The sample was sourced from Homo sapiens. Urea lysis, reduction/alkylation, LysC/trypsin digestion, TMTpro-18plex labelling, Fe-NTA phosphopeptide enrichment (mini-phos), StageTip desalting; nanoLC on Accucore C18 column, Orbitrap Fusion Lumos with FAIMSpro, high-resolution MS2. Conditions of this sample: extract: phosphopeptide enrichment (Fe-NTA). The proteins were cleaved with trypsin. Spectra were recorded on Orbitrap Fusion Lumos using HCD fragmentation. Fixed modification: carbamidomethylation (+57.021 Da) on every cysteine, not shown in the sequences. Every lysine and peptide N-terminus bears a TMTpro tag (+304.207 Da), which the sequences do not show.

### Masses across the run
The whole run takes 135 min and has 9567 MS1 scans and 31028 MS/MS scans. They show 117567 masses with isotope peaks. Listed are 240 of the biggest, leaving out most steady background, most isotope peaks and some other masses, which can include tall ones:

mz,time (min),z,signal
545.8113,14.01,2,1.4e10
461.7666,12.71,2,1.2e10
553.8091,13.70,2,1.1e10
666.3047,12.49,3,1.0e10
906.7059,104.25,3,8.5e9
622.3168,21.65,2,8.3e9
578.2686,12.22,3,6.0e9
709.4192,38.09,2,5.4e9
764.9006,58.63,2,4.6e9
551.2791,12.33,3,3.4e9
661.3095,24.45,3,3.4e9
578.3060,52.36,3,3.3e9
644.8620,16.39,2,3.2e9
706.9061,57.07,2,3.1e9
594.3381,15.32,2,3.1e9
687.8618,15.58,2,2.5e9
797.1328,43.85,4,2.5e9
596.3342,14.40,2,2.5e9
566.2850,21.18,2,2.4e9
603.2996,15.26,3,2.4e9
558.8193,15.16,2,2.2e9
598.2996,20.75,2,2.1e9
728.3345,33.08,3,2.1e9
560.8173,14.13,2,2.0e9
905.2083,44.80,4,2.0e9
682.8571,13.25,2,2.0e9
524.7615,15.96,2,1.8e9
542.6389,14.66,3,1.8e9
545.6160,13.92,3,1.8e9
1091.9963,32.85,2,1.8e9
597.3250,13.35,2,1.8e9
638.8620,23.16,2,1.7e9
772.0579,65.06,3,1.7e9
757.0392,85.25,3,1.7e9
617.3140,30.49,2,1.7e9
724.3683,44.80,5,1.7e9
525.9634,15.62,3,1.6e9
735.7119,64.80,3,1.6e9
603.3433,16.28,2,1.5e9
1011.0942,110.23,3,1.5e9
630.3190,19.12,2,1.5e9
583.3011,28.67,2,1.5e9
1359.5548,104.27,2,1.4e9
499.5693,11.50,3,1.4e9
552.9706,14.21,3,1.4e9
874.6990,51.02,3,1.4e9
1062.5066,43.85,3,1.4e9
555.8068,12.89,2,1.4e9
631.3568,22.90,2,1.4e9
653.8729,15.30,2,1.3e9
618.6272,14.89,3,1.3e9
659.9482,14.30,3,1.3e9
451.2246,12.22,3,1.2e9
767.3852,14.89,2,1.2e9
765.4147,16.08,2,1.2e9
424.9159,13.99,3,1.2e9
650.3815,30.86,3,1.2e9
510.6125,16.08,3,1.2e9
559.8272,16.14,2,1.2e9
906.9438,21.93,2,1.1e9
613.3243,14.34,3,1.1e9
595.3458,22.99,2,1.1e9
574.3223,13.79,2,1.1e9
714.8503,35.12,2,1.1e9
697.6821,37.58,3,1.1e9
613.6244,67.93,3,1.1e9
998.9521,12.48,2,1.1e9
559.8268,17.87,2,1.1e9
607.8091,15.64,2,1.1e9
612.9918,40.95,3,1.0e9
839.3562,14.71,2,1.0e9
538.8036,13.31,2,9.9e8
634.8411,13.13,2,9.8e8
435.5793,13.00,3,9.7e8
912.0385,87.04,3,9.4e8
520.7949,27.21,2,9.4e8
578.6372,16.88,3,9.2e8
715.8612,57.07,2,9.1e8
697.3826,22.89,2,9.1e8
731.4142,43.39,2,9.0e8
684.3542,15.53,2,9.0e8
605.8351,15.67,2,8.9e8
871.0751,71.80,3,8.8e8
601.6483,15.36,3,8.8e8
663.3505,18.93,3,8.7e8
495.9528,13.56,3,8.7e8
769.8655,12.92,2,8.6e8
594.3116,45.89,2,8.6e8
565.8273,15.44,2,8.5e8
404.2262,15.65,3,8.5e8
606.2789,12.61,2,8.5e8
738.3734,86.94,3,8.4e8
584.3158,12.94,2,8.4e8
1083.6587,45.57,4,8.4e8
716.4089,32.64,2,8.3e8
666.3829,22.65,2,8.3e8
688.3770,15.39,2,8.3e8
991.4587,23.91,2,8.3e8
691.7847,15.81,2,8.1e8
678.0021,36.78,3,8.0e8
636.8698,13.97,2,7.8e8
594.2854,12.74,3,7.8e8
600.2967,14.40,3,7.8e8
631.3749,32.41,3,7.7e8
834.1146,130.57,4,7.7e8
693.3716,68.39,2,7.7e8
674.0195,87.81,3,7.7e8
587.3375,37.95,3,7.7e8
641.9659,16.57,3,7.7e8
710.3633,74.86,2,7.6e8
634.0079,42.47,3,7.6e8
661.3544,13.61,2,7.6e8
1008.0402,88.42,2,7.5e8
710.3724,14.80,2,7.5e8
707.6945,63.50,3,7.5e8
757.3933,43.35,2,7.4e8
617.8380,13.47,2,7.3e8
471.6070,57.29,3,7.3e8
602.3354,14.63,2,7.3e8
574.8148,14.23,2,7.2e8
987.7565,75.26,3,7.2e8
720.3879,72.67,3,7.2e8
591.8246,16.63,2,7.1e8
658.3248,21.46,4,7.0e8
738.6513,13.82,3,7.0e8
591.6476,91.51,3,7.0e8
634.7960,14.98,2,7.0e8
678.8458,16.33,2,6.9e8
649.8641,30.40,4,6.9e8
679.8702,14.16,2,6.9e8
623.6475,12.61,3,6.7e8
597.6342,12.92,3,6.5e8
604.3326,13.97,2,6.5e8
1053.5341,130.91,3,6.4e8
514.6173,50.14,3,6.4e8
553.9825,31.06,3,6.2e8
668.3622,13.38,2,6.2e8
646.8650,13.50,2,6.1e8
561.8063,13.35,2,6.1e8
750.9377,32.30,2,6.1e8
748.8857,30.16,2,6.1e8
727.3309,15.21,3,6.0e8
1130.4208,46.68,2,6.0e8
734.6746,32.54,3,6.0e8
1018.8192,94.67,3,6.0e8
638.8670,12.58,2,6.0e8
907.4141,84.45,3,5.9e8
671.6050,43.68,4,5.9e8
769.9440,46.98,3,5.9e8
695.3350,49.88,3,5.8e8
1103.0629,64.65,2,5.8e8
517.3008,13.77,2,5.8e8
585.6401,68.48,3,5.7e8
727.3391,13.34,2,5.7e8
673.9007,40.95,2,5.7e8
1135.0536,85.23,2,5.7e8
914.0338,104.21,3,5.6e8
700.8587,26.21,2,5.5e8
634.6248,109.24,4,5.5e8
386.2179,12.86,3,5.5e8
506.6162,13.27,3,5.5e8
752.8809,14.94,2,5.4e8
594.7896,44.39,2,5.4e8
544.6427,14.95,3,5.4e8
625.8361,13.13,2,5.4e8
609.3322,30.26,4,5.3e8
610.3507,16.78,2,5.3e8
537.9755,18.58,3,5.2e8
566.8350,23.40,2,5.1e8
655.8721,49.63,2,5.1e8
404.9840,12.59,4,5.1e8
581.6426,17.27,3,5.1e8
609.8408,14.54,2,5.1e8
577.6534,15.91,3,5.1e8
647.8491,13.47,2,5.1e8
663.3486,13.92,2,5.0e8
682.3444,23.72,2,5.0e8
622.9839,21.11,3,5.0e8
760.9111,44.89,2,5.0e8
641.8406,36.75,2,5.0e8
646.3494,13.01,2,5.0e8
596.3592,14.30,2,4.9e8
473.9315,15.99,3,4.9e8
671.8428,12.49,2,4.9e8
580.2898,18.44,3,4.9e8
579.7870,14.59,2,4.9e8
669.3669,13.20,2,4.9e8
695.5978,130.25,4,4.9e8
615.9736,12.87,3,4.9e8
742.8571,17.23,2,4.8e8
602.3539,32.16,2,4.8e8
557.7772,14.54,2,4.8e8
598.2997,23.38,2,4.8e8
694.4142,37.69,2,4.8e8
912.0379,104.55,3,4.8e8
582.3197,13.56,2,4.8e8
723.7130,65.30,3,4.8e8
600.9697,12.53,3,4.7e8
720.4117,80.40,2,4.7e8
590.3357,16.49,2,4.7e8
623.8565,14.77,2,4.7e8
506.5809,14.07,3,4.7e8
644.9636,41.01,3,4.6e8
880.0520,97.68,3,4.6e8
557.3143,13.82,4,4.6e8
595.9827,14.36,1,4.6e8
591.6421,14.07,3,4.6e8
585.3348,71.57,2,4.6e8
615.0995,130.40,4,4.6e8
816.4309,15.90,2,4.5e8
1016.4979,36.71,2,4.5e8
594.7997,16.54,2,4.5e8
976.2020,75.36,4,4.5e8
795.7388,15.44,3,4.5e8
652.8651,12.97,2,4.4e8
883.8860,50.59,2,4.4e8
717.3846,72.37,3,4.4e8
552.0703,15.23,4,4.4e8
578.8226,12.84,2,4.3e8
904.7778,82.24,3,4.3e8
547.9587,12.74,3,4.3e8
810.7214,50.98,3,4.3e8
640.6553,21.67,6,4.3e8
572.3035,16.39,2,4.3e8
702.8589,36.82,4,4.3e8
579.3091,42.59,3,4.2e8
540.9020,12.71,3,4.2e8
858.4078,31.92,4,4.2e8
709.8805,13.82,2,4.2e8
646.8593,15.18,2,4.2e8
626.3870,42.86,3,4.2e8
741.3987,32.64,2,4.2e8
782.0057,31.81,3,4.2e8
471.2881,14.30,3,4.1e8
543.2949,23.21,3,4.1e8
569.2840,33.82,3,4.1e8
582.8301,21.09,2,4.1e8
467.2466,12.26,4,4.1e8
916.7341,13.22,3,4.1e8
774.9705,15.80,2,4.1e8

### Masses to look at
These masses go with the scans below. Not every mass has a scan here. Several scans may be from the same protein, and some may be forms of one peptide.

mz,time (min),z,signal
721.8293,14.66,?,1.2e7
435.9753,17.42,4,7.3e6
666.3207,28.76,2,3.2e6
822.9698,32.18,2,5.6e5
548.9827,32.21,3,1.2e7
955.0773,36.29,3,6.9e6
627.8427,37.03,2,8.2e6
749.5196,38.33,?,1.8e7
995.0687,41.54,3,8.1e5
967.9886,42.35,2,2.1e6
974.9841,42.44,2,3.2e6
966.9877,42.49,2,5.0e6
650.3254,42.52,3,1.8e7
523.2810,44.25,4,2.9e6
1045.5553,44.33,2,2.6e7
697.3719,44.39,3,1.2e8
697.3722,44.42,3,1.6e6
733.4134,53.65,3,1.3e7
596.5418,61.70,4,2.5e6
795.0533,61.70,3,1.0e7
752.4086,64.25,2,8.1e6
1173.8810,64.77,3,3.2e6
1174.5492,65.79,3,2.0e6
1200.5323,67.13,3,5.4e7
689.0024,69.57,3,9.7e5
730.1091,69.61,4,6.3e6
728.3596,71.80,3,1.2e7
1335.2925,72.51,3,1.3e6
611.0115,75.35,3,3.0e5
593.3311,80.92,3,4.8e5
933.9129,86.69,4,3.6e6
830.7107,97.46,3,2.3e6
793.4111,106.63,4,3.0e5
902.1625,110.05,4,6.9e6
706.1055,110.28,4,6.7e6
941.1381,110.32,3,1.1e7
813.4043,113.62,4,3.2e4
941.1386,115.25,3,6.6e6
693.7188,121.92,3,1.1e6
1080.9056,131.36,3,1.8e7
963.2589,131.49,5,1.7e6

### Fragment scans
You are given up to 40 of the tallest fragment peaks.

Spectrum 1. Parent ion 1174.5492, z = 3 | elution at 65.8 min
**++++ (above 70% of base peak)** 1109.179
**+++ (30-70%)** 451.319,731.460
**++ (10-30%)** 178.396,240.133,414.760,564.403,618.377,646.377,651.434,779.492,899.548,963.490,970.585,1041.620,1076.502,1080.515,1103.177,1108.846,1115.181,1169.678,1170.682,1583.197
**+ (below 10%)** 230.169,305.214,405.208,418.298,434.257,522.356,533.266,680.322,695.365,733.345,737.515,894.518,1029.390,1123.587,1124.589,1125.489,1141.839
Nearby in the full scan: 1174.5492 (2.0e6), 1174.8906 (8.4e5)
Candidate peptides: {"KLS[Phospho]SSS[Phospho]EPYEEDEFNDDQSIK via the M+2 peak": 0.20, "KLSS[Phospho]SS[Phospho]EPYEEDEFNDDQSIK via the M+2 peak": 0.15, "KLSSS[Phospho]S[Phospho]EPYEEDEFNDDQSIK via the M+2 peak": 0.15, "KLS[Phospho]SS[Phospho]SEPYEEDEFNDDQSIK via the M+2 peak": 0.15, "something unlisted": 0.35}
These differ only in where the modification sits.
Protein: SWI/SNF-related matrix-associated actin-dependent regulator of chromatin subfamily A containing DEAD/H box 1 (SMARCAD1, Q9H4L7), if the peptide is right
Peak assignments, assuming the first:
mz,ion
305.214,cleaved tag
451.319,y1
564.403,y2
651.434,y3
695.365,b7-H3PO4++
737.515,b1
779.492,y4
894.518,y5
1076.502,b13-H3PO4++
1123.587,y7
1124.589,y7 isotope
1125.489,b13++

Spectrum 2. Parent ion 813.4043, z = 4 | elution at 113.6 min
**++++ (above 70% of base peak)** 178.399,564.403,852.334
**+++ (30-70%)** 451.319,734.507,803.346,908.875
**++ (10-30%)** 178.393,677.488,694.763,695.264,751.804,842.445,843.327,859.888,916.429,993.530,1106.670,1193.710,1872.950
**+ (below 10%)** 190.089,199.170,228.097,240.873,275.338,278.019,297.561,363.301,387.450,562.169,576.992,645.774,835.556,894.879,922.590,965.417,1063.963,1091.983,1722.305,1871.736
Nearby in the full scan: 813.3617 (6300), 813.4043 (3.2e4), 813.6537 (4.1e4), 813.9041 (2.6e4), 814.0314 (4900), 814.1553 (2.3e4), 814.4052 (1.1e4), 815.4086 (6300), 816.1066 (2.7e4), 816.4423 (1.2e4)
Candidate peptides: {"RSDS[Phospho]S[Phospho]GGYNLSDIIQSPSSTGLLK": 0.40, "RS[Phospho]DSS[Phospho]GGYNLSDIIQSPSSTGLLK": 0.25, "RS[Phospho]DS[Phospho]SGGYNLSDIIQSPSSTGLLK": 0.20, "RSDSS[Phospho]GGY[Phospho]NLSDIIQSPSSTGLLK": 0.05}
These differ only in where the modification sits.
Protein: Inhibitor of Bruton tyrosine kinase (IBTK, Q9P2D0)
Peak assignments, assuming the first:
mz,ion
451.319,y1
564.403,y2
645.774,b9-H3PO4++
677.488,y3
694.763,b9++
695.264,b9++ isotope
734.507,y4
803.346,b12-H3PO4++
835.556,y5
843.327,b12-H2O++
852.334,b12++
859.888,b13-H3PO4++
908.875,b13++
916.429,b14-H3PO4++
922.590,y6
965.417,b14++
1063.963,b16-H2O++
1106.670,y8
1193.710,y9

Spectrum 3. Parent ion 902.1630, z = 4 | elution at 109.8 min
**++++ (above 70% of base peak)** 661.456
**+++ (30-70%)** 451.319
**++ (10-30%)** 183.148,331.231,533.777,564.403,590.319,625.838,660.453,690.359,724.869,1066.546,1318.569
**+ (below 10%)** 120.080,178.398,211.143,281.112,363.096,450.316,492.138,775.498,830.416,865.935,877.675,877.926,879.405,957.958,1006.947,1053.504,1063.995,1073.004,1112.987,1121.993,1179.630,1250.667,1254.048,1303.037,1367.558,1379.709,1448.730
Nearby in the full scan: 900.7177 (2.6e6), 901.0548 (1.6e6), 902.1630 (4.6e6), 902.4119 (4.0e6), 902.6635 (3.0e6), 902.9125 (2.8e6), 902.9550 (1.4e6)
Candidate peptides: {"RDDFLDLAES[Phospho]PNAS[Phospho]DTECSDEIPLK": 0.90, "RDDFLDLAES[Phospho]PNASDT[Phospho]ECSDEIPLK": 0.05}
These differ only in where the modification sits.
Protein: GRAM domain-containing protein 4 (GRAMD4, Q6IC98)
Peak assignments, assuming the first:
mz,ion
120.080,imm. F
183.148,int(IP-CO)
211.143,int(IP)
331.231,y3++
363.096,int(CSD)
451.319,y1
492.138,int(ECSD)
533.777,b6++
564.403,y2
590.319,b7++
625.838,b8++
661.456,y3
690.359,b9++
724.869,b10-H3PO4++
830.416,b12-H3PO4++
865.935,b13-H3PO4++
879.405,b12++
1006.947,b15-H3PO4++
1066.546,b6
1121.993,b17-H3PO4++
1179.630,b7
1250.667,b8
1303.037,b20-H3PO4++
1367.558,b21-H3PO4++
1379.709,b9
1448.730,b10-H3PO4

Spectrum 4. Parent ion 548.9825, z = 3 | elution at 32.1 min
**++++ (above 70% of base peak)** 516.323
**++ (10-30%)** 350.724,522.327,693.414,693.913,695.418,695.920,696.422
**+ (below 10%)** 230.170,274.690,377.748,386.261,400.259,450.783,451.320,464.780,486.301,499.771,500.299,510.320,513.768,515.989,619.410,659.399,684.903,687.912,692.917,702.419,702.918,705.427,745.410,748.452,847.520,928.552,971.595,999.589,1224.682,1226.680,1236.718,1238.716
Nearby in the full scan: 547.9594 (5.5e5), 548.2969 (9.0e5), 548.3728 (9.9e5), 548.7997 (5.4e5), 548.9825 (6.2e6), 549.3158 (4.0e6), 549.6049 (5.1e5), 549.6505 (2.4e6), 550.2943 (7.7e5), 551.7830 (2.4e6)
Candidate peptides: {"RLGS[Phospho]VEAPK": 0.99}
Protein: 28S rRNA (cytosine(4447)-C(5))-methyltransferase (NOP2, P46087)
Peak assignments:
mz,ion
274.690,y2++
350.724,b4-H3PO4++
400.259,b5-H3PO4++
451.320,y1
464.780,b6-H3PO4++
500.299,b7-H3PO4++
513.768,b6++
516.323,p-H3PO4+++
619.410,y3
748.452,y4
847.520,y5
928.552,b6-H3PO4
999.589,b7-H3PO4

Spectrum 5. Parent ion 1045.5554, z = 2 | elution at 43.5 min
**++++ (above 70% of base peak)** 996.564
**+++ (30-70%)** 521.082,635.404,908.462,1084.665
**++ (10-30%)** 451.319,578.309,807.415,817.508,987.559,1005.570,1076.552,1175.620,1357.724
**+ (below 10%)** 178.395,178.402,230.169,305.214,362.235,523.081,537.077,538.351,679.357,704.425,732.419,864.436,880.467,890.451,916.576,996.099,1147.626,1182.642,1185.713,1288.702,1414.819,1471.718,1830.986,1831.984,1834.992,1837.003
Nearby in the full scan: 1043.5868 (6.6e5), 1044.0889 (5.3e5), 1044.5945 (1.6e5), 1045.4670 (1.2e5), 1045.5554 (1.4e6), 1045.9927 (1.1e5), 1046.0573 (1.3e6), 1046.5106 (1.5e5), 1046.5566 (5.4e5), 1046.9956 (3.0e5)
Candidate peptides: {"GTDTQTPAVLS[Phospho]PSK": 0.99}
Protein: 28S rRNA (cytosine(4447)-C(5))-methyltransferase (NOP2, P46087)
Peak assignments:
mz,ion
305.214,cleaved tag
362.235,b1
451.319,y1
538.351,y2
578.309,b3
635.404,y3
679.357,b4
704.425,y4-H3PO4
807.415,b5
817.508,y5-H3PO4
880.467,a6
890.451,b6-H2O
908.462,b6
916.576,y6-H3PO4
996.564,p-H3PO4++
1076.552,b8
1084.665,y8-H3PO4
1147.626,a9
1175.620,b9
1182.642,y8
1185.713,y9-H3PO4
1288.702,b10
1357.724,b11-H3PO4
1414.819,y11-H3PO4

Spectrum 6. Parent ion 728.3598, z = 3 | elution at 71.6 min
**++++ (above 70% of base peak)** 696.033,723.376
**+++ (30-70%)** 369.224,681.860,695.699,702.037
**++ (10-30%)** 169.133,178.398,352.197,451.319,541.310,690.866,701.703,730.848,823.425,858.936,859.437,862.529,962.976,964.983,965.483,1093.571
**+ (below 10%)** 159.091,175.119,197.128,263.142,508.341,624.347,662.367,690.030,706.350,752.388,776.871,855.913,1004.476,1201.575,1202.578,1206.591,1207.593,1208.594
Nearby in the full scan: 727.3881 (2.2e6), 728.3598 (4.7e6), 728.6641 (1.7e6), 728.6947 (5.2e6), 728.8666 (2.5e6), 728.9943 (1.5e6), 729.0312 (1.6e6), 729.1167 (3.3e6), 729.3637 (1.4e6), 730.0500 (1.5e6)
Candidate peptides: {"LSLCFRPS[Phospho]DPGAEPPR": 0.85, "LS[Phospho]LCFRPSDPGAEPPR": 0.05}
These differ only in where the modification sits.
Protein: Fasciculation and elongation protein zeta-2 (FEZ2, Q9UHY8)
Peak assignments, assuming the first:
mz,ion
175.119,y1
352.197,y3-NH3
369.224,y3
541.310,b6++
624.347,b8-H3PO4++
681.860,b9-H3PO4++
695.699,p-H3PO4+++
696.033,p-H3PO4+++ isotope
706.350,y7-NH3
723.376,y7
730.848,b9++
858.936,b13-H3PO4++
859.437,b13-H3PO4++ isotope
1004.476,y10-H3PO4

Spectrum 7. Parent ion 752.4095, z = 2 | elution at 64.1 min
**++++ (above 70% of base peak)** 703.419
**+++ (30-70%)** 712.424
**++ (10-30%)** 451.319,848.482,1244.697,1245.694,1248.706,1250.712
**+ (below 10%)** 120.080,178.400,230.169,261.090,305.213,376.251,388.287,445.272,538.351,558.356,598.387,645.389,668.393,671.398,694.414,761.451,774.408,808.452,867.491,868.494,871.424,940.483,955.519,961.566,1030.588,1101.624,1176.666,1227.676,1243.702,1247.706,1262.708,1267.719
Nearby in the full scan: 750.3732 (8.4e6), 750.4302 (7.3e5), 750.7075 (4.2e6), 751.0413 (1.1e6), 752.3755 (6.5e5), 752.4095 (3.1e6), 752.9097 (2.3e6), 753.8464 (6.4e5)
Candidate peptides: {"AS[Phospho]ISYFK": 0.99}
Protein: SWI/SNF-related matrix-associated actin-dependent regulator of chromatin subfamily A containing DEAD/H box 1 (SMARCAD1, Q9H4L7)
Peak assignments:
mz,ion
120.080,imm. F
305.213,cleaved tag
376.251,b1
445.272,b2-H3PO4
451.319,y1
558.356,b3-H3PO4
598.387,y2
645.389,b4-H3PO4
703.419,p-H3PO4++
761.451,y3
808.452,b5-H3PO4
848.482,y4
955.519,b6-H3PO4
961.566,y5
1030.588,y6-H3PO4

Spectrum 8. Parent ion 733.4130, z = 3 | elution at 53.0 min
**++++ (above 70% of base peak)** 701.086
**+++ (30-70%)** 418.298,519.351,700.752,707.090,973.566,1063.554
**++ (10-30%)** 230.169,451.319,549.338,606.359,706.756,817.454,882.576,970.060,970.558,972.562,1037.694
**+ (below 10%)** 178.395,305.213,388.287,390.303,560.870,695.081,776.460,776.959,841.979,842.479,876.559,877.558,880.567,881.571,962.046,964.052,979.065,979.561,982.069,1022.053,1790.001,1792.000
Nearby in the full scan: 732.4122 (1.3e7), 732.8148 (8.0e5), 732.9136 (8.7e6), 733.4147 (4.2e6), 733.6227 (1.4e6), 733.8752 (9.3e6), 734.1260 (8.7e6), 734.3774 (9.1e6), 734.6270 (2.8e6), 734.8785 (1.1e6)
Candidate peptides: {"IMGPNYT[Phospho]PGKK": 0.99}
Protein: Elongation factor 2 (EEF2, P13639)
Peak assignments:
mz,ion
305.213,cleaved tag
390.303,a1
418.298,b1
451.319,y1
519.351,y4++
549.338,b2
560.870,y5-H3PO4++
606.359,b3
700.752,p-H3PO4+++
701.086,p-H3PO4+++ isotope
776.460,y9-H3PO4++
776.959,y9-H3PO4++ isotope
817.454,b5
841.979,y10-H3PO4++
842.479,y10-H3PO4++ isotope
1037.694,y4
1063.554,b7-H3PO4

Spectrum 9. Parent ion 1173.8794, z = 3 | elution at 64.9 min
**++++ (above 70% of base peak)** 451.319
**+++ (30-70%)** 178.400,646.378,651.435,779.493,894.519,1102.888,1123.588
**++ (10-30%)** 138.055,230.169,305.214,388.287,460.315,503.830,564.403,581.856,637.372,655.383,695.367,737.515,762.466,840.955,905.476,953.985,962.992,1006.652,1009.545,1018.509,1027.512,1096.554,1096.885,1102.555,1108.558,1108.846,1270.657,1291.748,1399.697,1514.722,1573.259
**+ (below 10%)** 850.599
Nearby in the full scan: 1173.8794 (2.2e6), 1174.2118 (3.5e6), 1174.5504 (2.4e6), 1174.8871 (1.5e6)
Candidate peptides: {"KLS[Phospho]SSS[Phospho]EPYEEDEFNDDQSIK": 0.45, "KLS[Phospho]SS[Phospho]SEPYEEDEFNDDQSIK": 0.15, "KLS[Phospho]SSSEPY[Phospho]EEDEFNDDQSIK": 0.15, "KLSS[Phospho]SS[Phospho]EPYEEDEFNDDQSIK": 0.10}
These differ only in where the modification sits.
Protein: SWI/SNF-related matrix-associated actin-dependent regulator of chromatin subfamily A containing DEAD/H box 1 (SMARCAD1, Q9H4L7)
Peak assignments, assuming the first:
mz,ion
305.214,cleaved tag
451.319,y1
460.315,b3-H3PO4++
503.830,b4-H3PO4++
564.403,y2
651.435,y3
695.367,b7-H3PO4++
737.515,b1
762.466,y4-NH3
779.493,y4
850.599,b2
894.519,y5
1006.652,b4-H3PO4
1009.545,y6
1123.588,y7
1270.657,y8
1399.697,y9
1514.722,y10

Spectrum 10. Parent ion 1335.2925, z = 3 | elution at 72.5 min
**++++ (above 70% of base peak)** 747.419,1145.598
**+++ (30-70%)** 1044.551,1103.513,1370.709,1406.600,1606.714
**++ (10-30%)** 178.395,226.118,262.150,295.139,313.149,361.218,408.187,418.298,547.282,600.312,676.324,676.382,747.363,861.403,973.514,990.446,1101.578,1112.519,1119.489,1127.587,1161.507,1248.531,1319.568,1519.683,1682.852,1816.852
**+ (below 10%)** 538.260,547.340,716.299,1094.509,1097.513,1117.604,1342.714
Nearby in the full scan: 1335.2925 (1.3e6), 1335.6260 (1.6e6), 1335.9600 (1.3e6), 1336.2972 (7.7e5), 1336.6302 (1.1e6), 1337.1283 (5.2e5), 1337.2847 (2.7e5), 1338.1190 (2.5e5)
Candidate peptides: {"IEEAPEATPQPSQPGPSS[Phospho]PISLSAEEENAEGEVSR": 0.80, "IEEAPEATPQPSQPGPS[Phospho]SPISLSAEEENAEGEVSR": 0.15}
These differ only in where the modification sits.
Protein: SWI/SNF-related matrix-associated actin-dependent regulator of chromatin subfamily A containing DEAD/H box 1 (SMARCAD1, Q9H4L7)
Peak assignments, assuming the first:
mz,ion
226.118,int(PQ)
262.150,y2
295.139,int(QPS-H2O)
313.149,int(QPS)
361.218,y3
418.298,b1
538.260,int(PQPSQ)
547.282,y5
547.340,b2
676.324,y6
676.382,b3
747.363,y7
747.419,b4
861.403,y8
973.514,b6
990.446,y9
1044.551,b7
1112.519,y22-H3PO4++
1117.604,a8
1119.489,y10
1127.587,b8-H2O
1145.598,b8
1161.507,y22++
1248.531,y11
1319.568,y12
1342.714,a10
1370.709,b10
1406.600,y13
1519.683,y14
1606.714,y15
1682.852,b13
1816.852,y17

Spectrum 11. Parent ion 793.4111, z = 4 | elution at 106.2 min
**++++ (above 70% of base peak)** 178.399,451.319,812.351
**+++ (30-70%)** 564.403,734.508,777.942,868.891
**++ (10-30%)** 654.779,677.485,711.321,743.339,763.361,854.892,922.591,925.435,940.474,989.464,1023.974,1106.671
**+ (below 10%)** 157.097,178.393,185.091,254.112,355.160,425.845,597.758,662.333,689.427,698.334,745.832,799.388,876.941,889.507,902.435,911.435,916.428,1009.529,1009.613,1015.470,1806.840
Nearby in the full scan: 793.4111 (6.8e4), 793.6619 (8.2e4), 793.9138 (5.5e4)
Candidate peptides: {"RS[Phospho]DSSGGYNLSDIIQSPSSTGLLK": 0.45, "RSDSS[Phospho]GGYNLSDIIQSPSSTGLLK": 0.30, "RSDS[Phospho]SGGYNLSDIIQSPSSTGLLK": 0.20}
These differ only in where the modification sits.
Protein: Inhibitor of Bruton tyrosine kinase (IBTK, Q9P2D0)
Peak assignments, assuming the first:
mz,ion
157.097,int(SP-CO)
185.091,int(SP)
451.319,y1
564.403,y2
597.758,b8++
654.779,b9++
662.333,b10-H3PO4++
677.485,y3
711.321,b10++
734.508,y4
743.339,b3
745.832,b11-H2O++
763.361,b12-H3PO4++
812.351,b12++
868.891,b13++
916.428,b14-H2O++
922.591,y6
925.435,b14++
940.474,b15-H3PO4++
989.464,b15++
1009.613,y7
1023.974,b16-H2O++
1106.671,y8

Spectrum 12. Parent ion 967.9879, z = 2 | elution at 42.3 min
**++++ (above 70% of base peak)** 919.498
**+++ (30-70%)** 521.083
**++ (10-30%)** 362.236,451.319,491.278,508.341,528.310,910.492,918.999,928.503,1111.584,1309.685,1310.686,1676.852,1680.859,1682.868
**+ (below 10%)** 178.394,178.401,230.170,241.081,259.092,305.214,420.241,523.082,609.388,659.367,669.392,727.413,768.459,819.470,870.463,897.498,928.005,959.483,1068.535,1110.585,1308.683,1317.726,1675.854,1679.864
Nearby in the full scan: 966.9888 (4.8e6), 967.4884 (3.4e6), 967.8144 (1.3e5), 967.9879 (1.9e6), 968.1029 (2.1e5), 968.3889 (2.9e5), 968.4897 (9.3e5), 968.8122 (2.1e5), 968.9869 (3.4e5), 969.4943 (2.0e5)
Candidate peptides: {"GPS[Phospho]PTPEDVSMK via the M+2 peak": 0.75, "something unlisted": 0.25}
Protein: G2/mitotic-specific cyclin-B2 (CCNB2, O95067), if the peptide is right
Peak assignments:
mz,ion
305.214,cleaved tag
362.236,b1
451.319,y1
528.310,b3-H3PO4
669.392,y3
768.459,y4

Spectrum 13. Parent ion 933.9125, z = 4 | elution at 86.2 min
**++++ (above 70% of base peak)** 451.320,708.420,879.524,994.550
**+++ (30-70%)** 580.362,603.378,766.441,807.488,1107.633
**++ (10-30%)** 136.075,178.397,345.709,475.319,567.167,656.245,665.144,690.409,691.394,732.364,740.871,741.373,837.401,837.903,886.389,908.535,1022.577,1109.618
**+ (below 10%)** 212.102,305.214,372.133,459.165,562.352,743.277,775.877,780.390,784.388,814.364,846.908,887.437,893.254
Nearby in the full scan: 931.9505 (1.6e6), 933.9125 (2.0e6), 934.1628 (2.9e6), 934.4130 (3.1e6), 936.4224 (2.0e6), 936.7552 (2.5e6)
Candidate peptides: {"GIQYIDLSS[Phospho]DS[Phospho]EDVVS[Phospho]PNCSNTVQEK": 0.35, "GIQYIDLS[Phospho]S[Phospho]DS[Phospho]EDVVSPNCSNTVQEK": 0.20, "GIQYIDLS[Phospho]SDS[Phospho]EDVVS[Phospho]PNCSNTVQEK": 0.20, "GIQYIDLS[Phospho]S[Phospho]DSEDVVS[Phospho]PNCSNTVQEK": 0.20}
These differ only in where the modification sits.
Protein: SWI/SNF-related matrix-associated actin-dependent regulator of chromatin subfamily A containing DEAD/H box 1 (SMARCAD1, Q9H4L7)
Peak assignments, assuming the first:
mz,ion
136.075,imm. Y
212.102,int(PN)
305.214,cleaved tag
345.709,y3-H2O++
372.133,int(PNC)
451.320,y1
459.165,int(PNCS)
475.319,b2
562.352,y2-H2O
580.362,y2
603.378,b3
690.409,y3-H2O
691.394,y3-NH3
708.420,y3
732.364,y10-NH3++
740.871,y10++
741.373,y10++ isotope
766.441,b4
807.488,y4
879.524,b5
908.535,y5
994.550,b6
1022.577,y6
1107.633,b7
1109.618,y7

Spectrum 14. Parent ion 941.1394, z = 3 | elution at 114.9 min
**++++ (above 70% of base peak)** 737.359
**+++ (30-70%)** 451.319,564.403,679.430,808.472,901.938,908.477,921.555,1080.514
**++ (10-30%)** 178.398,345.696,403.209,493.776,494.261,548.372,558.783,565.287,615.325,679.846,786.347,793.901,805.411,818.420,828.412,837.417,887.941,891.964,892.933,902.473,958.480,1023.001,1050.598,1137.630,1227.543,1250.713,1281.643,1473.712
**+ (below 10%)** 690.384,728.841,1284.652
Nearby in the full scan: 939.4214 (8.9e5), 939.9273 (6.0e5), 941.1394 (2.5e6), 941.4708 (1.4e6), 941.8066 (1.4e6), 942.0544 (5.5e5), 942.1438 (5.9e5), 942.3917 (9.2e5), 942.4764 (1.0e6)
Candidate peptides: {"RNDDIS[Phospho]ELEDLSELEDLK": 0.99}
Protein: SWI/SNF-related matrix-associated actin-dependent regulator of chromatin subfamily A containing DEAD/H box 1 (SMARCAD1, Q9H4L7)
Peak assignments:
mz,ion
345.696,b3++
403.209,b4++
451.319,y1
494.261,b6-H3PO4++
558.783,b7-H3PO4++
564.403,y2
615.325,b8-H3PO4++
679.430,y3
679.846,b9-H3PO4++
690.384,b3
728.841,b9++
737.359,b10-H3PO4++
786.347,b10++
793.901,b11-H3PO4++
805.411,b4
808.472,y4
837.417,b12-H3PO4++
901.938,b13-H3PO4++
908.477,p-H3PO4+++
921.555,y5
958.480,b14-H3PO4++
1023.001,b15-H3PO4++
1050.598,y6
1080.514,b16-H3PO4++
1137.630,y7
1250.713,y8
1473.712,b10-H3PO4

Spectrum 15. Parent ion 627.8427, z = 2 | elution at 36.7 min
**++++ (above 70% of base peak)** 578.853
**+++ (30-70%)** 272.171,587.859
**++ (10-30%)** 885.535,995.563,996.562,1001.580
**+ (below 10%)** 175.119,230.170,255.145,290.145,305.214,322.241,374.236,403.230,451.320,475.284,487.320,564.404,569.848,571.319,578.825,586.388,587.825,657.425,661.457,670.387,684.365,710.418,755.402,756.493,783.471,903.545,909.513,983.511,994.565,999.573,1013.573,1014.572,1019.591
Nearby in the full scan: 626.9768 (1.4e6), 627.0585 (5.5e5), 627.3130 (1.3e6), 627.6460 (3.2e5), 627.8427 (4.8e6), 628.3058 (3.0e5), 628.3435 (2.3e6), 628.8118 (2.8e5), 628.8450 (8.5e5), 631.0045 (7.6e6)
Candidate peptides: {"S[Phospho]IVAVEPR": 0.99}
Protein: Zinc finger MYM-type protein 4 (ZMYM4, Q5VZL5)
Peak assignments:
mz,ion
175.119,y1
255.145,y2-NH3
272.171,y2
305.214,cleaved tag
487.320,b2-H3PO4
571.319,y5
578.853,p-H3PO4++
586.388,b3-H3PO4
657.425,b4-H3PO4
670.387,y6
684.365,b3
755.402,b4
756.493,b5-H3PO4
783.471,y7
885.535,b6-H3PO4
983.511,b6

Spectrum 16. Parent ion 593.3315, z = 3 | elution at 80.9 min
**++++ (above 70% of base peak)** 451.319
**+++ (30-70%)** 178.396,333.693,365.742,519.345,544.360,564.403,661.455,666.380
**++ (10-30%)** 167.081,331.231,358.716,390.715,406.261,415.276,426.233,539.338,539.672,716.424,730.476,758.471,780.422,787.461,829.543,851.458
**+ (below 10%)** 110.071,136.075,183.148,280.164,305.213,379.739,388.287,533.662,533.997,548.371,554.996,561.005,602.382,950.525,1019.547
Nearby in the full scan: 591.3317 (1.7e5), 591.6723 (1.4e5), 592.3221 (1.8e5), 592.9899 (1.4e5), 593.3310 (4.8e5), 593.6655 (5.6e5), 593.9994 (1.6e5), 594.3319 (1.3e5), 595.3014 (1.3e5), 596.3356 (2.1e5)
Candidate peptides: {"TLM[Oxidation]NAVS[Phospho]PLK": 0.99}
Protein: WASH complex subunit 5 (WASHC5, Q12768)
Peak assignments:
mz,ion
305.213,cleaved tag
331.231,y3++
365.742,y4-H3PO4++
406.261,b1
415.276,y5-H3PO4++
451.319,y1
519.345,b2
564.403,y2
602.382,b3-CH4SO
661.455,y3
666.380,b3
716.424,b4-CH4SO
730.476,y4-H3PO4
780.422,b4
787.461,b5-CH4SO
829.543,y5-H3PO4
851.458,b5
950.525,b6
1019.547,b7-H3PO4

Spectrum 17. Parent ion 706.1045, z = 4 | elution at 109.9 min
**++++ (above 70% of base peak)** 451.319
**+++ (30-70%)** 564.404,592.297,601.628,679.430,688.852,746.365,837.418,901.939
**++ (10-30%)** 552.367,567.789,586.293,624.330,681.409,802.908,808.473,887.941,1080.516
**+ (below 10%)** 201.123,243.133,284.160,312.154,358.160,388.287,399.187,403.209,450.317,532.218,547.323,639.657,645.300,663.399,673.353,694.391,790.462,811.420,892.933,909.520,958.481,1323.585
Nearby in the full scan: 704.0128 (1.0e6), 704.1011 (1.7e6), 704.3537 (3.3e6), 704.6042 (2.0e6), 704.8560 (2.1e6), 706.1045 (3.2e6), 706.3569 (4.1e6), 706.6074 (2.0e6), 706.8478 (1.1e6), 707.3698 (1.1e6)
The same neutral mass as scan 14, in a different charge state, but 5 min earlier. A modification may sit on another residue here, which would move the fragments between the two sites. The peaks in common include that scan's b4++, y1, y2, y3 and y4.
Candidate peptides: {"RNDDISELEDLS[Phospho]ELEDLK": 0.99}
Protein: SWI/SNF-related matrix-associated actin-dependent regulator of chromatin subfamily A containing DEAD/H box 1 (SMARCAD1, Q9H4L7)
Peak assignments:
mz,ion
201.123,int(IS)
243.133,int(EL)
358.160,int(LED)
403.209,b4++
451.319,y1
564.404,y2
567.789,b7++
624.330,b8++
673.353,b3-NH3
679.430,y3
688.852,b9++
746.365,b10++
790.462,y4-H2O
802.908,b11++
808.473,y4
837.418,b12-H3PO4++
901.939,b13-H3PO4++
958.481,b14-H3PO4++
1080.516,b16-H3PO4++

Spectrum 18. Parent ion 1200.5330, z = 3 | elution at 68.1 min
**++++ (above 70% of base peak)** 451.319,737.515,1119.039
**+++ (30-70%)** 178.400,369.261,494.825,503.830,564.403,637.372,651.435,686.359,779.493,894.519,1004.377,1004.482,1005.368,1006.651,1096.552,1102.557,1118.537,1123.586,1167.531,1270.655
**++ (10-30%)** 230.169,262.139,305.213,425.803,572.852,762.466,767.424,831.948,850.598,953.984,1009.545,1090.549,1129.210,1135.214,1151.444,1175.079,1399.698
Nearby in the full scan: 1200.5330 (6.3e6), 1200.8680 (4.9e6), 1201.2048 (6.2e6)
Candidate peptides: {"KLSS[Phospho]S[Phospho]S[Phospho]EPYEEDEFNDDQSIK": 0.50, "KLSS[Phospho]SS[Phospho]EPY[Phospho]EEDEFNDDQSIK": 0.20, "KLS[Phospho]SS[Phospho]S[Phospho]EPYEEDEFNDDQSIK": 0.10, "KLSS[Phospho]S[Phospho]SEPY[Phospho]EEDEFNDDQSIK": 0.05, "something unlisted": 0.15}
These differ only in where the modification sits.
Protein: SWI/SNF-related matrix-associated actin-dependent regulator of chromatin subfamily A containing DEAD/H box 1 (SMARCAD1, Q9H4L7)
Peak assignments, assuming the first:
mz,ion
305.213,cleaved tag
369.261,b1++
425.803,b2++
451.319,y1
503.830,b4-H3PO4++
564.403,y2
651.435,y3
737.515,b1
762.466,y4-NH3
779.493,y4
850.598,b2
894.519,y5
1006.651,b4-H3PO4
1009.545,y6
1123.586,y7
1270.655,y8
1399.698,y9

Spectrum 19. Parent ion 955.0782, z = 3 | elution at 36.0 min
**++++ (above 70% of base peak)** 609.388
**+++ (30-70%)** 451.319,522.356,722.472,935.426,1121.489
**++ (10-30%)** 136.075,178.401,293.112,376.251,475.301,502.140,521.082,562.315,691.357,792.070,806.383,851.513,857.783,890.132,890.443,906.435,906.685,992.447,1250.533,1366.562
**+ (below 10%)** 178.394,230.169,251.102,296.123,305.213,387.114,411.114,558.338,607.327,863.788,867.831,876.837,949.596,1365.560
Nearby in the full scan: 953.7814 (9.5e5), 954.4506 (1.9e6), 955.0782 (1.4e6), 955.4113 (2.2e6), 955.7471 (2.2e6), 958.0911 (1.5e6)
Candidate peptides: {"AGEEDEGEEDSDS[Phospho]DYEISAK": 0.60, "AGEEDEGEEDS[Phospho]DSDYEISAK": 0.35}
These differ only in where the modification sits.
Protein: NBAS subunit of NRZ tethering complex (NBAS, A2RRP1)
Peak assignments, assuming the first:
mz,ion
136.075,imm. Y
293.112,int(YE)
305.213,cleaved tag
376.251,b1
451.319,y1
522.356,y2
562.315,b3
609.388,y3
691.357,b4
722.472,y4
806.383,b5
851.513,y5
935.426,b6
992.447,b7
1121.489,b8
1250.533,b9
1365.560,b10
1366.562,b10 isotope

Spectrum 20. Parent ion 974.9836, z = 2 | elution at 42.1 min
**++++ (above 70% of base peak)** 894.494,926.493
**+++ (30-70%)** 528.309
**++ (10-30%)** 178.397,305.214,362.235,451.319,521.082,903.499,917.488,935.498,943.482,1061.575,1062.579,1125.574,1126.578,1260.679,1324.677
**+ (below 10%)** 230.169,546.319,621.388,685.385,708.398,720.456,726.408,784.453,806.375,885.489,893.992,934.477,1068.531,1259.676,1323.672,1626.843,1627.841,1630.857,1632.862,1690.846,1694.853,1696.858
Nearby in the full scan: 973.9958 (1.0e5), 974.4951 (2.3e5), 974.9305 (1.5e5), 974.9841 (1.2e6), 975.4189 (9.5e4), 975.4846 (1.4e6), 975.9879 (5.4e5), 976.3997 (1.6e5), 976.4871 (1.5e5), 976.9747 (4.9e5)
Candidate peptides: {"GPS[Phospho]PTPEDVSM[Oxidation]K": 0.95}
Protein: G2/mitotic-specific cyclin-B2 (CCNB2, O95067)
Peak assignments:
mz,ion
305.214,cleaved tag
362.235,b1
451.319,y1
528.309,b3-H3PO4
621.388,y3-CH4SO
685.385,y3
720.456,y4-CH4SO
726.408,b5-H3PO4
784.453,y4
806.375,b5-H2O
1061.575,y7-CH4SO
1062.579,y7-CH4SO isotope
1125.574,y7
1126.578,y7 isotope
1259.676,y9-CH4SO
1323.672,y9

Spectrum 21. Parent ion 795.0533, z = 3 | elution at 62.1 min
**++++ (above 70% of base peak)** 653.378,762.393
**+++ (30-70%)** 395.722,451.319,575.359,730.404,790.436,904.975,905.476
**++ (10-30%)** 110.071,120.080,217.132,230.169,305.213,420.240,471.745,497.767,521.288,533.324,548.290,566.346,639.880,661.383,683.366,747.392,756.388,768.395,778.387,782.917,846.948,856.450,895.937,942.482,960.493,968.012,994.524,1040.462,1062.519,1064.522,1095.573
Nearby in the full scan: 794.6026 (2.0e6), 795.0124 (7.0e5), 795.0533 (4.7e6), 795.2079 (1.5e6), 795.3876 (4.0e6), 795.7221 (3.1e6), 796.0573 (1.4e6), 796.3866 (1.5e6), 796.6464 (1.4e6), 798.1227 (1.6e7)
Candidate peptides: {"DLQS[Phospho]PDFTTGFHSDK": 0.99}
Protein: Inhibitor of Bruton tyrosine kinase (IBTK, Q9P2D0)
Peak assignments:
mz,ion
110.071,imm. H
120.080,imm. F
305.213,cleaved tag
395.722,y4++
420.240,b1
451.319,y1
497.767,y6++
533.324,b2
548.290,y7++
566.346,y2
653.378,y3
661.383,b3
730.404,b4-H3PO4
762.393,p-H3PO4+++
778.387,y11++
790.436,y4
942.482,b6-H3PO4
994.524,y6
1040.462,b6
1095.573,y7

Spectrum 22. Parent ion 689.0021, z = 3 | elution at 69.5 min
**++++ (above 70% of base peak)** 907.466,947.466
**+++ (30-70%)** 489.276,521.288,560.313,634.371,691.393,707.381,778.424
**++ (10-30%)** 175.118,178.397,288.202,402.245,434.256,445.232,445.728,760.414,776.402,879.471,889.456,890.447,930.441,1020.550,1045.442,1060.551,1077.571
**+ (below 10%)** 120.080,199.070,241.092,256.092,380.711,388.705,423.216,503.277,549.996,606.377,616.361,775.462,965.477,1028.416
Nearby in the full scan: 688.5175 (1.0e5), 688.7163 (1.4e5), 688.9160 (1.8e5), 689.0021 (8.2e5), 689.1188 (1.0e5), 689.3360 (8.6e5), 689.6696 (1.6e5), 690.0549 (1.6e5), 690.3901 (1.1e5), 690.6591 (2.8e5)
Candidate peptides: {"ESIGSELGNS[Phospho]FASNIR": 0.99}
Protein: Zinc finger MYM-type protein 4 (ZMYM4, Q5VZL5)
Peak assignments:
mz,ion
120.080,imm. F
175.118,y1
288.202,y2
388.705,y7-H3PO4++
402.245,y3
434.256,b1
445.728,y8-H3PO4++
489.276,y4
503.277,b2-H2O
521.288,b2
560.313,y5
606.377,a3
616.361,b3-H2O
634.371,b3
691.393,b4
707.381,y6
760.414,b5-H2O
776.402,y7-H3PO4
778.424,b5
879.471,a6
889.456,b6-H2O
890.447,y8-H3PO4
907.466,b6
947.466,y9-H3PO4
1020.550,b7
1028.416,y9-NH3
1045.442,y9
1060.551,y10-H3PO4
1077.571,b8

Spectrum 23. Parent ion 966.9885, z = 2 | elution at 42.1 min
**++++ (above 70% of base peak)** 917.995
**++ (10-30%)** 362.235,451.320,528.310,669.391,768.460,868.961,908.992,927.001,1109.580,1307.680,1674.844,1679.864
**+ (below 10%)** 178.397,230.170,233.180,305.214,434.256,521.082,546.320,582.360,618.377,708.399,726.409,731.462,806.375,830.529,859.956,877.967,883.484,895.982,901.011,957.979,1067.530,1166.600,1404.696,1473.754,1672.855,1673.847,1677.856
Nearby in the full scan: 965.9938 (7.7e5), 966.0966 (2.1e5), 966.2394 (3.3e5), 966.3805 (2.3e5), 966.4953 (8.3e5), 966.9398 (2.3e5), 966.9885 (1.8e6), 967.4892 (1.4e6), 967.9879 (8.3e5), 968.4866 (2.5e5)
Against scan 20, the neutral mass is about 15.99 Da lighter. Recurring here: that scan's b1 and y1. Shifted by that mass: that scan's y3 to 669.391, y4 to 768.460, y7 to 1109.580, y9 to 1307.680.
Candidate peptides: {"GPS[Phospho]PTPEDVSMK": 0.95}
Protein: G2/mitotic-specific cyclin-B2 (CCNB2, O95067)
Peak assignments:
mz,ion
305.214,cleaved tag
362.235,b1
451.320,y1
528.310,b3-H3PO4
582.360,y2
669.391,y3
726.409,b5-H3PO4
768.460,y4
806.375,b5-H2O
883.484,y5
917.995,p-H3PO4++
957.979,p-H2O++
1067.530,b8-H3PO4
1109.580,y7
1166.600,b9-H3PO4
1307.680,y9
1473.754,y11-H3PO4

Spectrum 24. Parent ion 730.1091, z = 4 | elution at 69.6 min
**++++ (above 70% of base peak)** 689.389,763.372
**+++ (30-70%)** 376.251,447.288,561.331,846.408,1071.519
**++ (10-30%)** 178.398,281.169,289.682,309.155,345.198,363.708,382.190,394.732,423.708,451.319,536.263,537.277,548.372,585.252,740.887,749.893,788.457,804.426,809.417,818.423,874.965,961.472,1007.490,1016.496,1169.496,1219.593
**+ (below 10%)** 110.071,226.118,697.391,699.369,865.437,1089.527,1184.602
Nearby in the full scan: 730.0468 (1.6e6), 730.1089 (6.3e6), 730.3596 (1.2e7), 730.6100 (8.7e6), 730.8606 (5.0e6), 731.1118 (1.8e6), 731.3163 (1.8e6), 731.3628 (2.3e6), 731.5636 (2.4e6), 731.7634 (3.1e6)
Candidate peptides: {"AANQVEETLHTHLPQT[Phospho]PETNFR": 0.99}
Protein: Zinc finger MYM-type protein 4 (ZMYM4, Q5VZL5)
Peak assignments:
mz,ion
110.071,imm. H
226.118,int(PQ)
376.251,b1
382.190,y6++
423.708,y7-H3PO4++
447.288,b2
536.263,y9-H3PO4++
537.277,y4
561.331,b3
585.252,y9++
689.389,b4
699.369,b10++
740.887,b11-H2O++
749.893,b11++
763.372,y6
788.457,b5
809.417,b12-H2O++
818.423,b12++
846.408,y7-H3PO4
874.965,b13++
1016.496,y17-H3PO4++
1071.519,y9-H3PO4
1169.496,y9
1184.602,y10-H3PO4

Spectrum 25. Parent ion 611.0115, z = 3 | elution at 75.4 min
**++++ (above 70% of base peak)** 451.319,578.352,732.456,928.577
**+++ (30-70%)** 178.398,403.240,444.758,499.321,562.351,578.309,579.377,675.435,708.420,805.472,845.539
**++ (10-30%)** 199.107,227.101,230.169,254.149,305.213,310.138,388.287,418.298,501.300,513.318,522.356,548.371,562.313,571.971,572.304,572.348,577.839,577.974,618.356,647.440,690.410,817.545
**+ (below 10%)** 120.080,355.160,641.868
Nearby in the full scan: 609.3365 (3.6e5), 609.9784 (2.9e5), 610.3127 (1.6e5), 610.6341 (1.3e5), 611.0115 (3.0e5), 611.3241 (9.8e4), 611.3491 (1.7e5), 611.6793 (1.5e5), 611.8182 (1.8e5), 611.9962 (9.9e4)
Candidate peptides: {"ISGLGLT[Phospho]PEQK": 0.99}
Protein: Apoptosis-inducing factor 1, mitochondrial (AIFM1, O95831)
Peak assignments:
mz,ion
199.107,int(PE-CO)
227.101,int(PE)
305.213,cleaved tag
355.160,int(PEQ)
403.240,y4++
418.298,b1
444.758,y5-H3PO4++
451.319,y1
501.300,y6-H3PO4++
562.351,b3
578.352,p-H3PO4+++
579.377,y2
647.440,a4
675.435,b4
690.410,y3-H2O
708.420,y3
732.456,b5
805.472,y4
817.545,a6
845.539,b6
928.577,b7-H3PO4

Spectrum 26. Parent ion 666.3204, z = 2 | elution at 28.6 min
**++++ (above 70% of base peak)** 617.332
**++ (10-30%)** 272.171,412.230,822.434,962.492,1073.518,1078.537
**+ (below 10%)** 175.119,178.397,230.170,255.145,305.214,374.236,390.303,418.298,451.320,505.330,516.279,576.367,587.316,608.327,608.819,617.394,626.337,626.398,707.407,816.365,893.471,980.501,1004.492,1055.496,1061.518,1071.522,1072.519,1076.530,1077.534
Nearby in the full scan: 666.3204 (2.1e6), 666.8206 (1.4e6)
Candidate peptides: {"ISAMDAS[Phospho]PR": 0.99}
Protein: 1-phosphatidylinositol 3-phosphate 5-kinase (PIKFYVE, Q9Y2I7)
Peak assignments:
mz,ion
175.119,y1
255.145,y2-NH3
272.171,y2
305.214,cleaved tag
390.303,a1
412.230,y4-H3PO4
418.298,b1
505.330,b2
576.367,b3
617.332,p-H3PO4++
707.407,b4
816.365,y8-H3PO4
822.434,b5
893.471,b6
962.492,b7-H3PO4

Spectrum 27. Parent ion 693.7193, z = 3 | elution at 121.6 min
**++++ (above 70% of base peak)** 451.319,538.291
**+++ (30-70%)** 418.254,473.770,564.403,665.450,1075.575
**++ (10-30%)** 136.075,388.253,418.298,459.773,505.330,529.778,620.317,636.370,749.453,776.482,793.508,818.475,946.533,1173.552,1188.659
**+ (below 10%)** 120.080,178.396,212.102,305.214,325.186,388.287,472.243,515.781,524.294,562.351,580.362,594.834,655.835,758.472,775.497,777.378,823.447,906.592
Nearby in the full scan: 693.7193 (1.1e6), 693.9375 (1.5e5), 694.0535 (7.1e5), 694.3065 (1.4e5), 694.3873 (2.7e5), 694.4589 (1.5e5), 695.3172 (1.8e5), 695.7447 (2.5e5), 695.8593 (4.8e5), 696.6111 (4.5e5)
Candidate peptides: {"LSMLS[Phospho]QEIQTLK": 0.99}
Protein: Fasciculation and elongation protein zeta-2 (FEZ2, Q9UHY8)
Peak assignments:
mz,ion
305.214,cleaved tag
388.253,y4-H2O++
418.298,b1
451.319,y1
472.243,int(EIQT)
505.330,b2
564.403,y2
636.370,b3
665.450,y3
749.453,b4
775.497,y4-H2O
776.482,y4-NH3
793.508,y4
818.475,b5-H3PO4
906.592,y5
946.533,b6-H3PO4
1075.575,b7-H3PO4
1173.552,b7
1188.659,b8-H3PO4

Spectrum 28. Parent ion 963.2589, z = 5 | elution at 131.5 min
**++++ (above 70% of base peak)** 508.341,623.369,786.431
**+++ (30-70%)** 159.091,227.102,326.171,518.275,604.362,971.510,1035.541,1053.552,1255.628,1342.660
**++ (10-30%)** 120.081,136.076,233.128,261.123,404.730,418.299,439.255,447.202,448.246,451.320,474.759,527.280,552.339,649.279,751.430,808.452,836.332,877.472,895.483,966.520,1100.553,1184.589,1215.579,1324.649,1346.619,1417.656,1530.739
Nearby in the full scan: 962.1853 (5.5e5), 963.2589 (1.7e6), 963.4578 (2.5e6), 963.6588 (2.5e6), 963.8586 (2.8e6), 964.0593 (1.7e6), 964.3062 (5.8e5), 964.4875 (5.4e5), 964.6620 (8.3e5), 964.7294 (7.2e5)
Candidate peptides: {"LADFGSASMASPANSFVGT[Phospho]PYWMAPEVILAMDEGQYDGK": 0.60, "LADFGSASMASPANS[Phospho]FVGTPYWMAPEVILAMDEGQYDGK": 0.35}
These differ only in where the modification sits.
Protein: Serine/threonine-protein kinase TAO1 (TAOK1, Q7L7X3) (or a close relative)
Peak assignments, assuming the first:
mz,ion
120.081,imm. F
136.076,imm. Y
159.091,imm. W
227.102,int(PE)
233.128,int(PY-CO)
261.123,int(PY)
326.171,int(PEV)
418.299,b1
439.255,int(PEVI)
447.202,int(PYW)
451.320,y1
508.341,y2
552.339,int(PEVIL)
604.362,b3
623.369,y3
649.279,int(PYWMA)
751.430,b4
786.431,y4
808.452,b5
877.472,b6-H2O
895.483,b6
966.520,b7
971.510,y6
1035.541,b8-H2O
1053.552,b8
1100.553,y7
1184.589,b9
1215.579,y8
1255.628,b10
1324.649,b11-H2O
1342.660,b11
1346.619,y9
1417.656,y10
1530.739,y11

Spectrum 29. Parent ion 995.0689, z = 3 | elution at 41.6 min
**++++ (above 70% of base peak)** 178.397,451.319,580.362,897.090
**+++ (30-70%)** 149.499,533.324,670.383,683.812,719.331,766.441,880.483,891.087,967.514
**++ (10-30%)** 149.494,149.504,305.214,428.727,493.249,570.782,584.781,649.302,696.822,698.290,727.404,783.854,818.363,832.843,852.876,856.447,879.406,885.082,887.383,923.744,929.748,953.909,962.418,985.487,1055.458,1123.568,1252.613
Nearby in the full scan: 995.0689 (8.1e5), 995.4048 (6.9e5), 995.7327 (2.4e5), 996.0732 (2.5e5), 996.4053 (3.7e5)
Candidate peptides: {"LDHGEES[Phospho]NES[Phospho]AESS[Phospho]SNWEK": 0.55, "LDHGEES[Phospho]NES[Phospho]AES[Phospho]SSNWEK": 0.35, "LDHGEES[Phospho]NES[Phospho]AESSS[Phospho]NWEK": 0.05}
These differ only in where the modification sits.
Protein: SWI/SNF-related matrix-associated actin-dependent regulator of chromatin subfamily A containing DEAD/H box 1 (SMARCAD1, Q9H4L7)
Peak assignments, assuming the first:
mz,ion
305.214,cleaved tag
428.727,b5++
451.319,y1
493.249,b6++
533.324,b2
580.362,y2
584.781,b8-H3PO4++
649.302,b9-H3PO4++
670.383,b3
698.290,b9++
727.404,b4
766.441,y3
832.843,b12-H3PO4++
856.447,b5
880.483,y4
967.514,y5
985.487,b6
1123.568,y7-H3PO4
1252.613,y8-H3PO4

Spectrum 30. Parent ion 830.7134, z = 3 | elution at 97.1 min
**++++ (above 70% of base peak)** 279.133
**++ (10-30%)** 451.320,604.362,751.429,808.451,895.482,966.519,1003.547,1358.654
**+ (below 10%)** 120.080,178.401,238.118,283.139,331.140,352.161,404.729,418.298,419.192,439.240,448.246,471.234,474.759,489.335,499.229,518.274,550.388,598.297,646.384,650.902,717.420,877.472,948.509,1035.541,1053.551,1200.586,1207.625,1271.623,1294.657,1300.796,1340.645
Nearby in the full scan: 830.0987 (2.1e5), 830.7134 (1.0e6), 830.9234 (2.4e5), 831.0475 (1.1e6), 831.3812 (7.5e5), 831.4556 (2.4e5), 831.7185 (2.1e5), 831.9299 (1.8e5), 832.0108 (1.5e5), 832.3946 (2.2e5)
Candidate peptides: {"LADFGSASM[Oxidation]ASPANSFVGT[Phospho]PY": 0.60, "LADFGSASM[Oxidation]ASPANS[Phospho]FVGTPY": 0.30, "LADFGSASM[Oxidation]AS[Phospho]PANSFVGTPY": 0.05}
These differ only in where the modification sits.
Protein: Serine/threonine-protein kinase TAO1 (TAOK1, Q7L7X3) (or a close relative)
Peak assignments, assuming the first:
mz,ion
120.080,imm. F
279.133,y2
283.139,int(PAN)
418.298,b1
419.192,y4-H3PO4
489.335,b2
604.362,b3
751.429,b4
808.451,b5
877.472,b6-H2O
895.482,b6
948.509,b7-H2O
966.519,b7
1035.541,b8-H2O
1053.551,b8
1200.586,b9
1207.625,b10-CH4SO
1271.623,b10
1294.657,b11-CH4SO
1340.645,b11-H2O
1358.654,b11

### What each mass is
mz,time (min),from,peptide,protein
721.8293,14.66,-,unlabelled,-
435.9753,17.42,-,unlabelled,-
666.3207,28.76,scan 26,ISAMDAS[Phospho]PR,PIKFYVE
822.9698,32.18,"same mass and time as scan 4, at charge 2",RLGS[Phospho]VEAPK,NOP2
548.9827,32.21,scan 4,RLGS[Phospho]VEAPK,NOP2
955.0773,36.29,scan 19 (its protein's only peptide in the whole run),AGEEDEGEEDSDS[Phospho]DYEISAK (site uncertain),NBAS (rests on one peptide)
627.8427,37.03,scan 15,S[Phospho]IVAVEPR,ZMYM4
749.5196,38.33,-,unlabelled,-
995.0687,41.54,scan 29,LDHGEES[Phospho]NES[Phospho]AESS[Phospho]SNWEK (site uncertain),SMARCAD1
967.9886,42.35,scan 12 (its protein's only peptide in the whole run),GPS[Phospho]PTPEDVSMK via the M+2 peak (uncertain),"CCNB2, if the peptide is right (rests on one peptide)"
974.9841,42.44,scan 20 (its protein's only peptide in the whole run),GPS[Phospho]PTPEDVSM[Oxidation]K,CCNB2 (rests on one peptide)
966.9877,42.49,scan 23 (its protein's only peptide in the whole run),GPS[Phospho]PTPEDVSMK,CCNB2 (rests on one peptide)
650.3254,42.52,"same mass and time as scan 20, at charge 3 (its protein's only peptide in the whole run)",GPS[Phospho]PTPEDVSM[Oxidation]K,CCNB2 (rests on one peptide)
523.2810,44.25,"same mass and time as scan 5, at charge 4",GTDTQTPAVLS[Phospho]PSK,NOP2
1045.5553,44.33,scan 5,GTDTQTPAVLS[Phospho]PSK,NOP2
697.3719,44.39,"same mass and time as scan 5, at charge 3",GTDTQTPAVLS[Phospho]PSK,NOP2
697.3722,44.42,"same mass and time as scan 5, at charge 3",GTDTQTPAVLS[Phospho]PSK,NOP2
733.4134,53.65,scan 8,IMGPNYT[Phospho]PGKK,EEF2
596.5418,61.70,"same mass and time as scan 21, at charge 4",DLQS[Phospho]PDFTTGFHSDK,IBTK
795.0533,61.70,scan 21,DLQS[Phospho]PDFTTGFHSDK,IBTK
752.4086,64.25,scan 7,AS[Phospho]ISYFK,SMARCAD1
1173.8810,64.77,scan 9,KLS[Phospho]SSS[Phospho]EPYEEDEFNDDQSIK (site uncertain),SMARCAD1
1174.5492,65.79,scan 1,KLS[Phospho]SSS[Phospho]EPYEEDEFNDDQSIK via the M+2 peak (only a guess),"SMARCAD1, if the peptide is right"
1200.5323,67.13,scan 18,KLSS[Phospho]S[Phospho]S[Phospho]EPYEEDEFNDDQSIK (site uncertain),SMARCAD1
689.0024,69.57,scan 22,ESIGSELGNS[Phospho]FASNIR,ZMYM4
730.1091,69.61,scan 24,AANQVEETLHTHLPQT[Phospho]PETNFR,ZMYM4
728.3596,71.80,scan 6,LSLCFRPS[Phospho]DPGAEPPR (site uncertain),FEZ2
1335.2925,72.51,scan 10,IEEAPEATPQPSQPGPSS[Phospho]PISLSAEEENAEGEVSR (site uncertain),SMARCAD1
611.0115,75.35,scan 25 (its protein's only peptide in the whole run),ISGLGLT[Phospho]PEQK,AIFM1 (rests on one peptide)
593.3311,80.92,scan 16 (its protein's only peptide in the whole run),TLM[Oxidation]NAVS[Phospho]PLK,WASHC5 (rests on one peptide)
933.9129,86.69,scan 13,GIQYIDLSS[Phospho]DS[Phospho]EDVVS[Phospho]PNCSNTVQEK (site uncertain),SMARCAD1
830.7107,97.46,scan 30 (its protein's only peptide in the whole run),LADFGSASM[Oxidation]ASPANSFVGT[Phospho]PY (site uncertain),TAOK1 (or a close relative) (rests on one peptide)
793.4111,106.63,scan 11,RS[Phospho]DSSGGYNLSDIIQSPSSTGLLK (site uncertain),IBTK
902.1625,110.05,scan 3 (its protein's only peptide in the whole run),RDDFLDLAES[Phospho]PNAS[Phospho]DTECSDEIPLK (site uncertain),GRAMD4 (rests on one peptide)
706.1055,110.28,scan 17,RNDDISELEDLS[Phospho]ELEDLK,SMARCAD1
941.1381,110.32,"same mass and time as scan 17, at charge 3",RNDDISELEDLS[Phospho]ELEDLK,SMARCAD1
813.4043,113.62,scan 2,RSDS[Phospho]S[Phospho]GGYNLSDIIQSPSSTGLLK (site uncertain),IBTK
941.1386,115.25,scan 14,RNDDIS[Phospho]ELEDLSELEDLK,SMARCAD1
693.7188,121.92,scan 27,LSMLS[Phospho]QEIQTLK,FEZ2
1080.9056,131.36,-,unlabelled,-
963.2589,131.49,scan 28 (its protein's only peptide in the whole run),LADFGSASMASPANSFVGT[Phospho]PYWMAPEVILAMDEGQYDGK (site uncertain),TAOK1 (or a close relative) (rests on one peptide)

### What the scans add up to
- Scans 2, 11 and 21: 2 peptides of Inhibitor of Bruton tyrosine kinase (IBTK, Q9P2D0). These scans cover residues 989-1012 and 1042-1056 of its 1353 residues.
- Scans 4 and 5: 2 peptides of 28S rRNA (cytosine(4447)-C(5))-methyltransferase (NOP2, P46087). These scans cover residues 55-63 and 722-735 of its 812 residues.
- Scans 6 and 27: 2 peptides of Fasciculation and elongation protein zeta-2 (FEZ2, Q9UHY8). These scans cover residues 58-73 and 191-202 of its 353 residues.
- Scans 7, 9, 10, 13, 14, 17, 18 and 29: 6 peptides of SWI/SNF-related matrix-associated actin-dependent regulator of chromatin subfamily A containing DEAD/H box 1 (SMARCAD1, Q9H4L7). These scans cover residues 17-51, 78-84, 88-113, 141-158, 209-229 and 233-251 of its 1026 residues. Scan 1 may belong here too.
- Scans 15, 22 and 24: 3 peptides of Zinc finger MYM-type protein 4 (ZMYM4, Q5VZL5). These scans cover residues 202-223, 233-248 and 1181-1188 of its 1548 residues.
- Scans 28 and 30: 2 peptides of Serine/threonine-protein kinase TAO1 (TAOK1, Q7L7X3). These scans cover residues 167-205 of its 1001 residues. Each could also come from a close relative.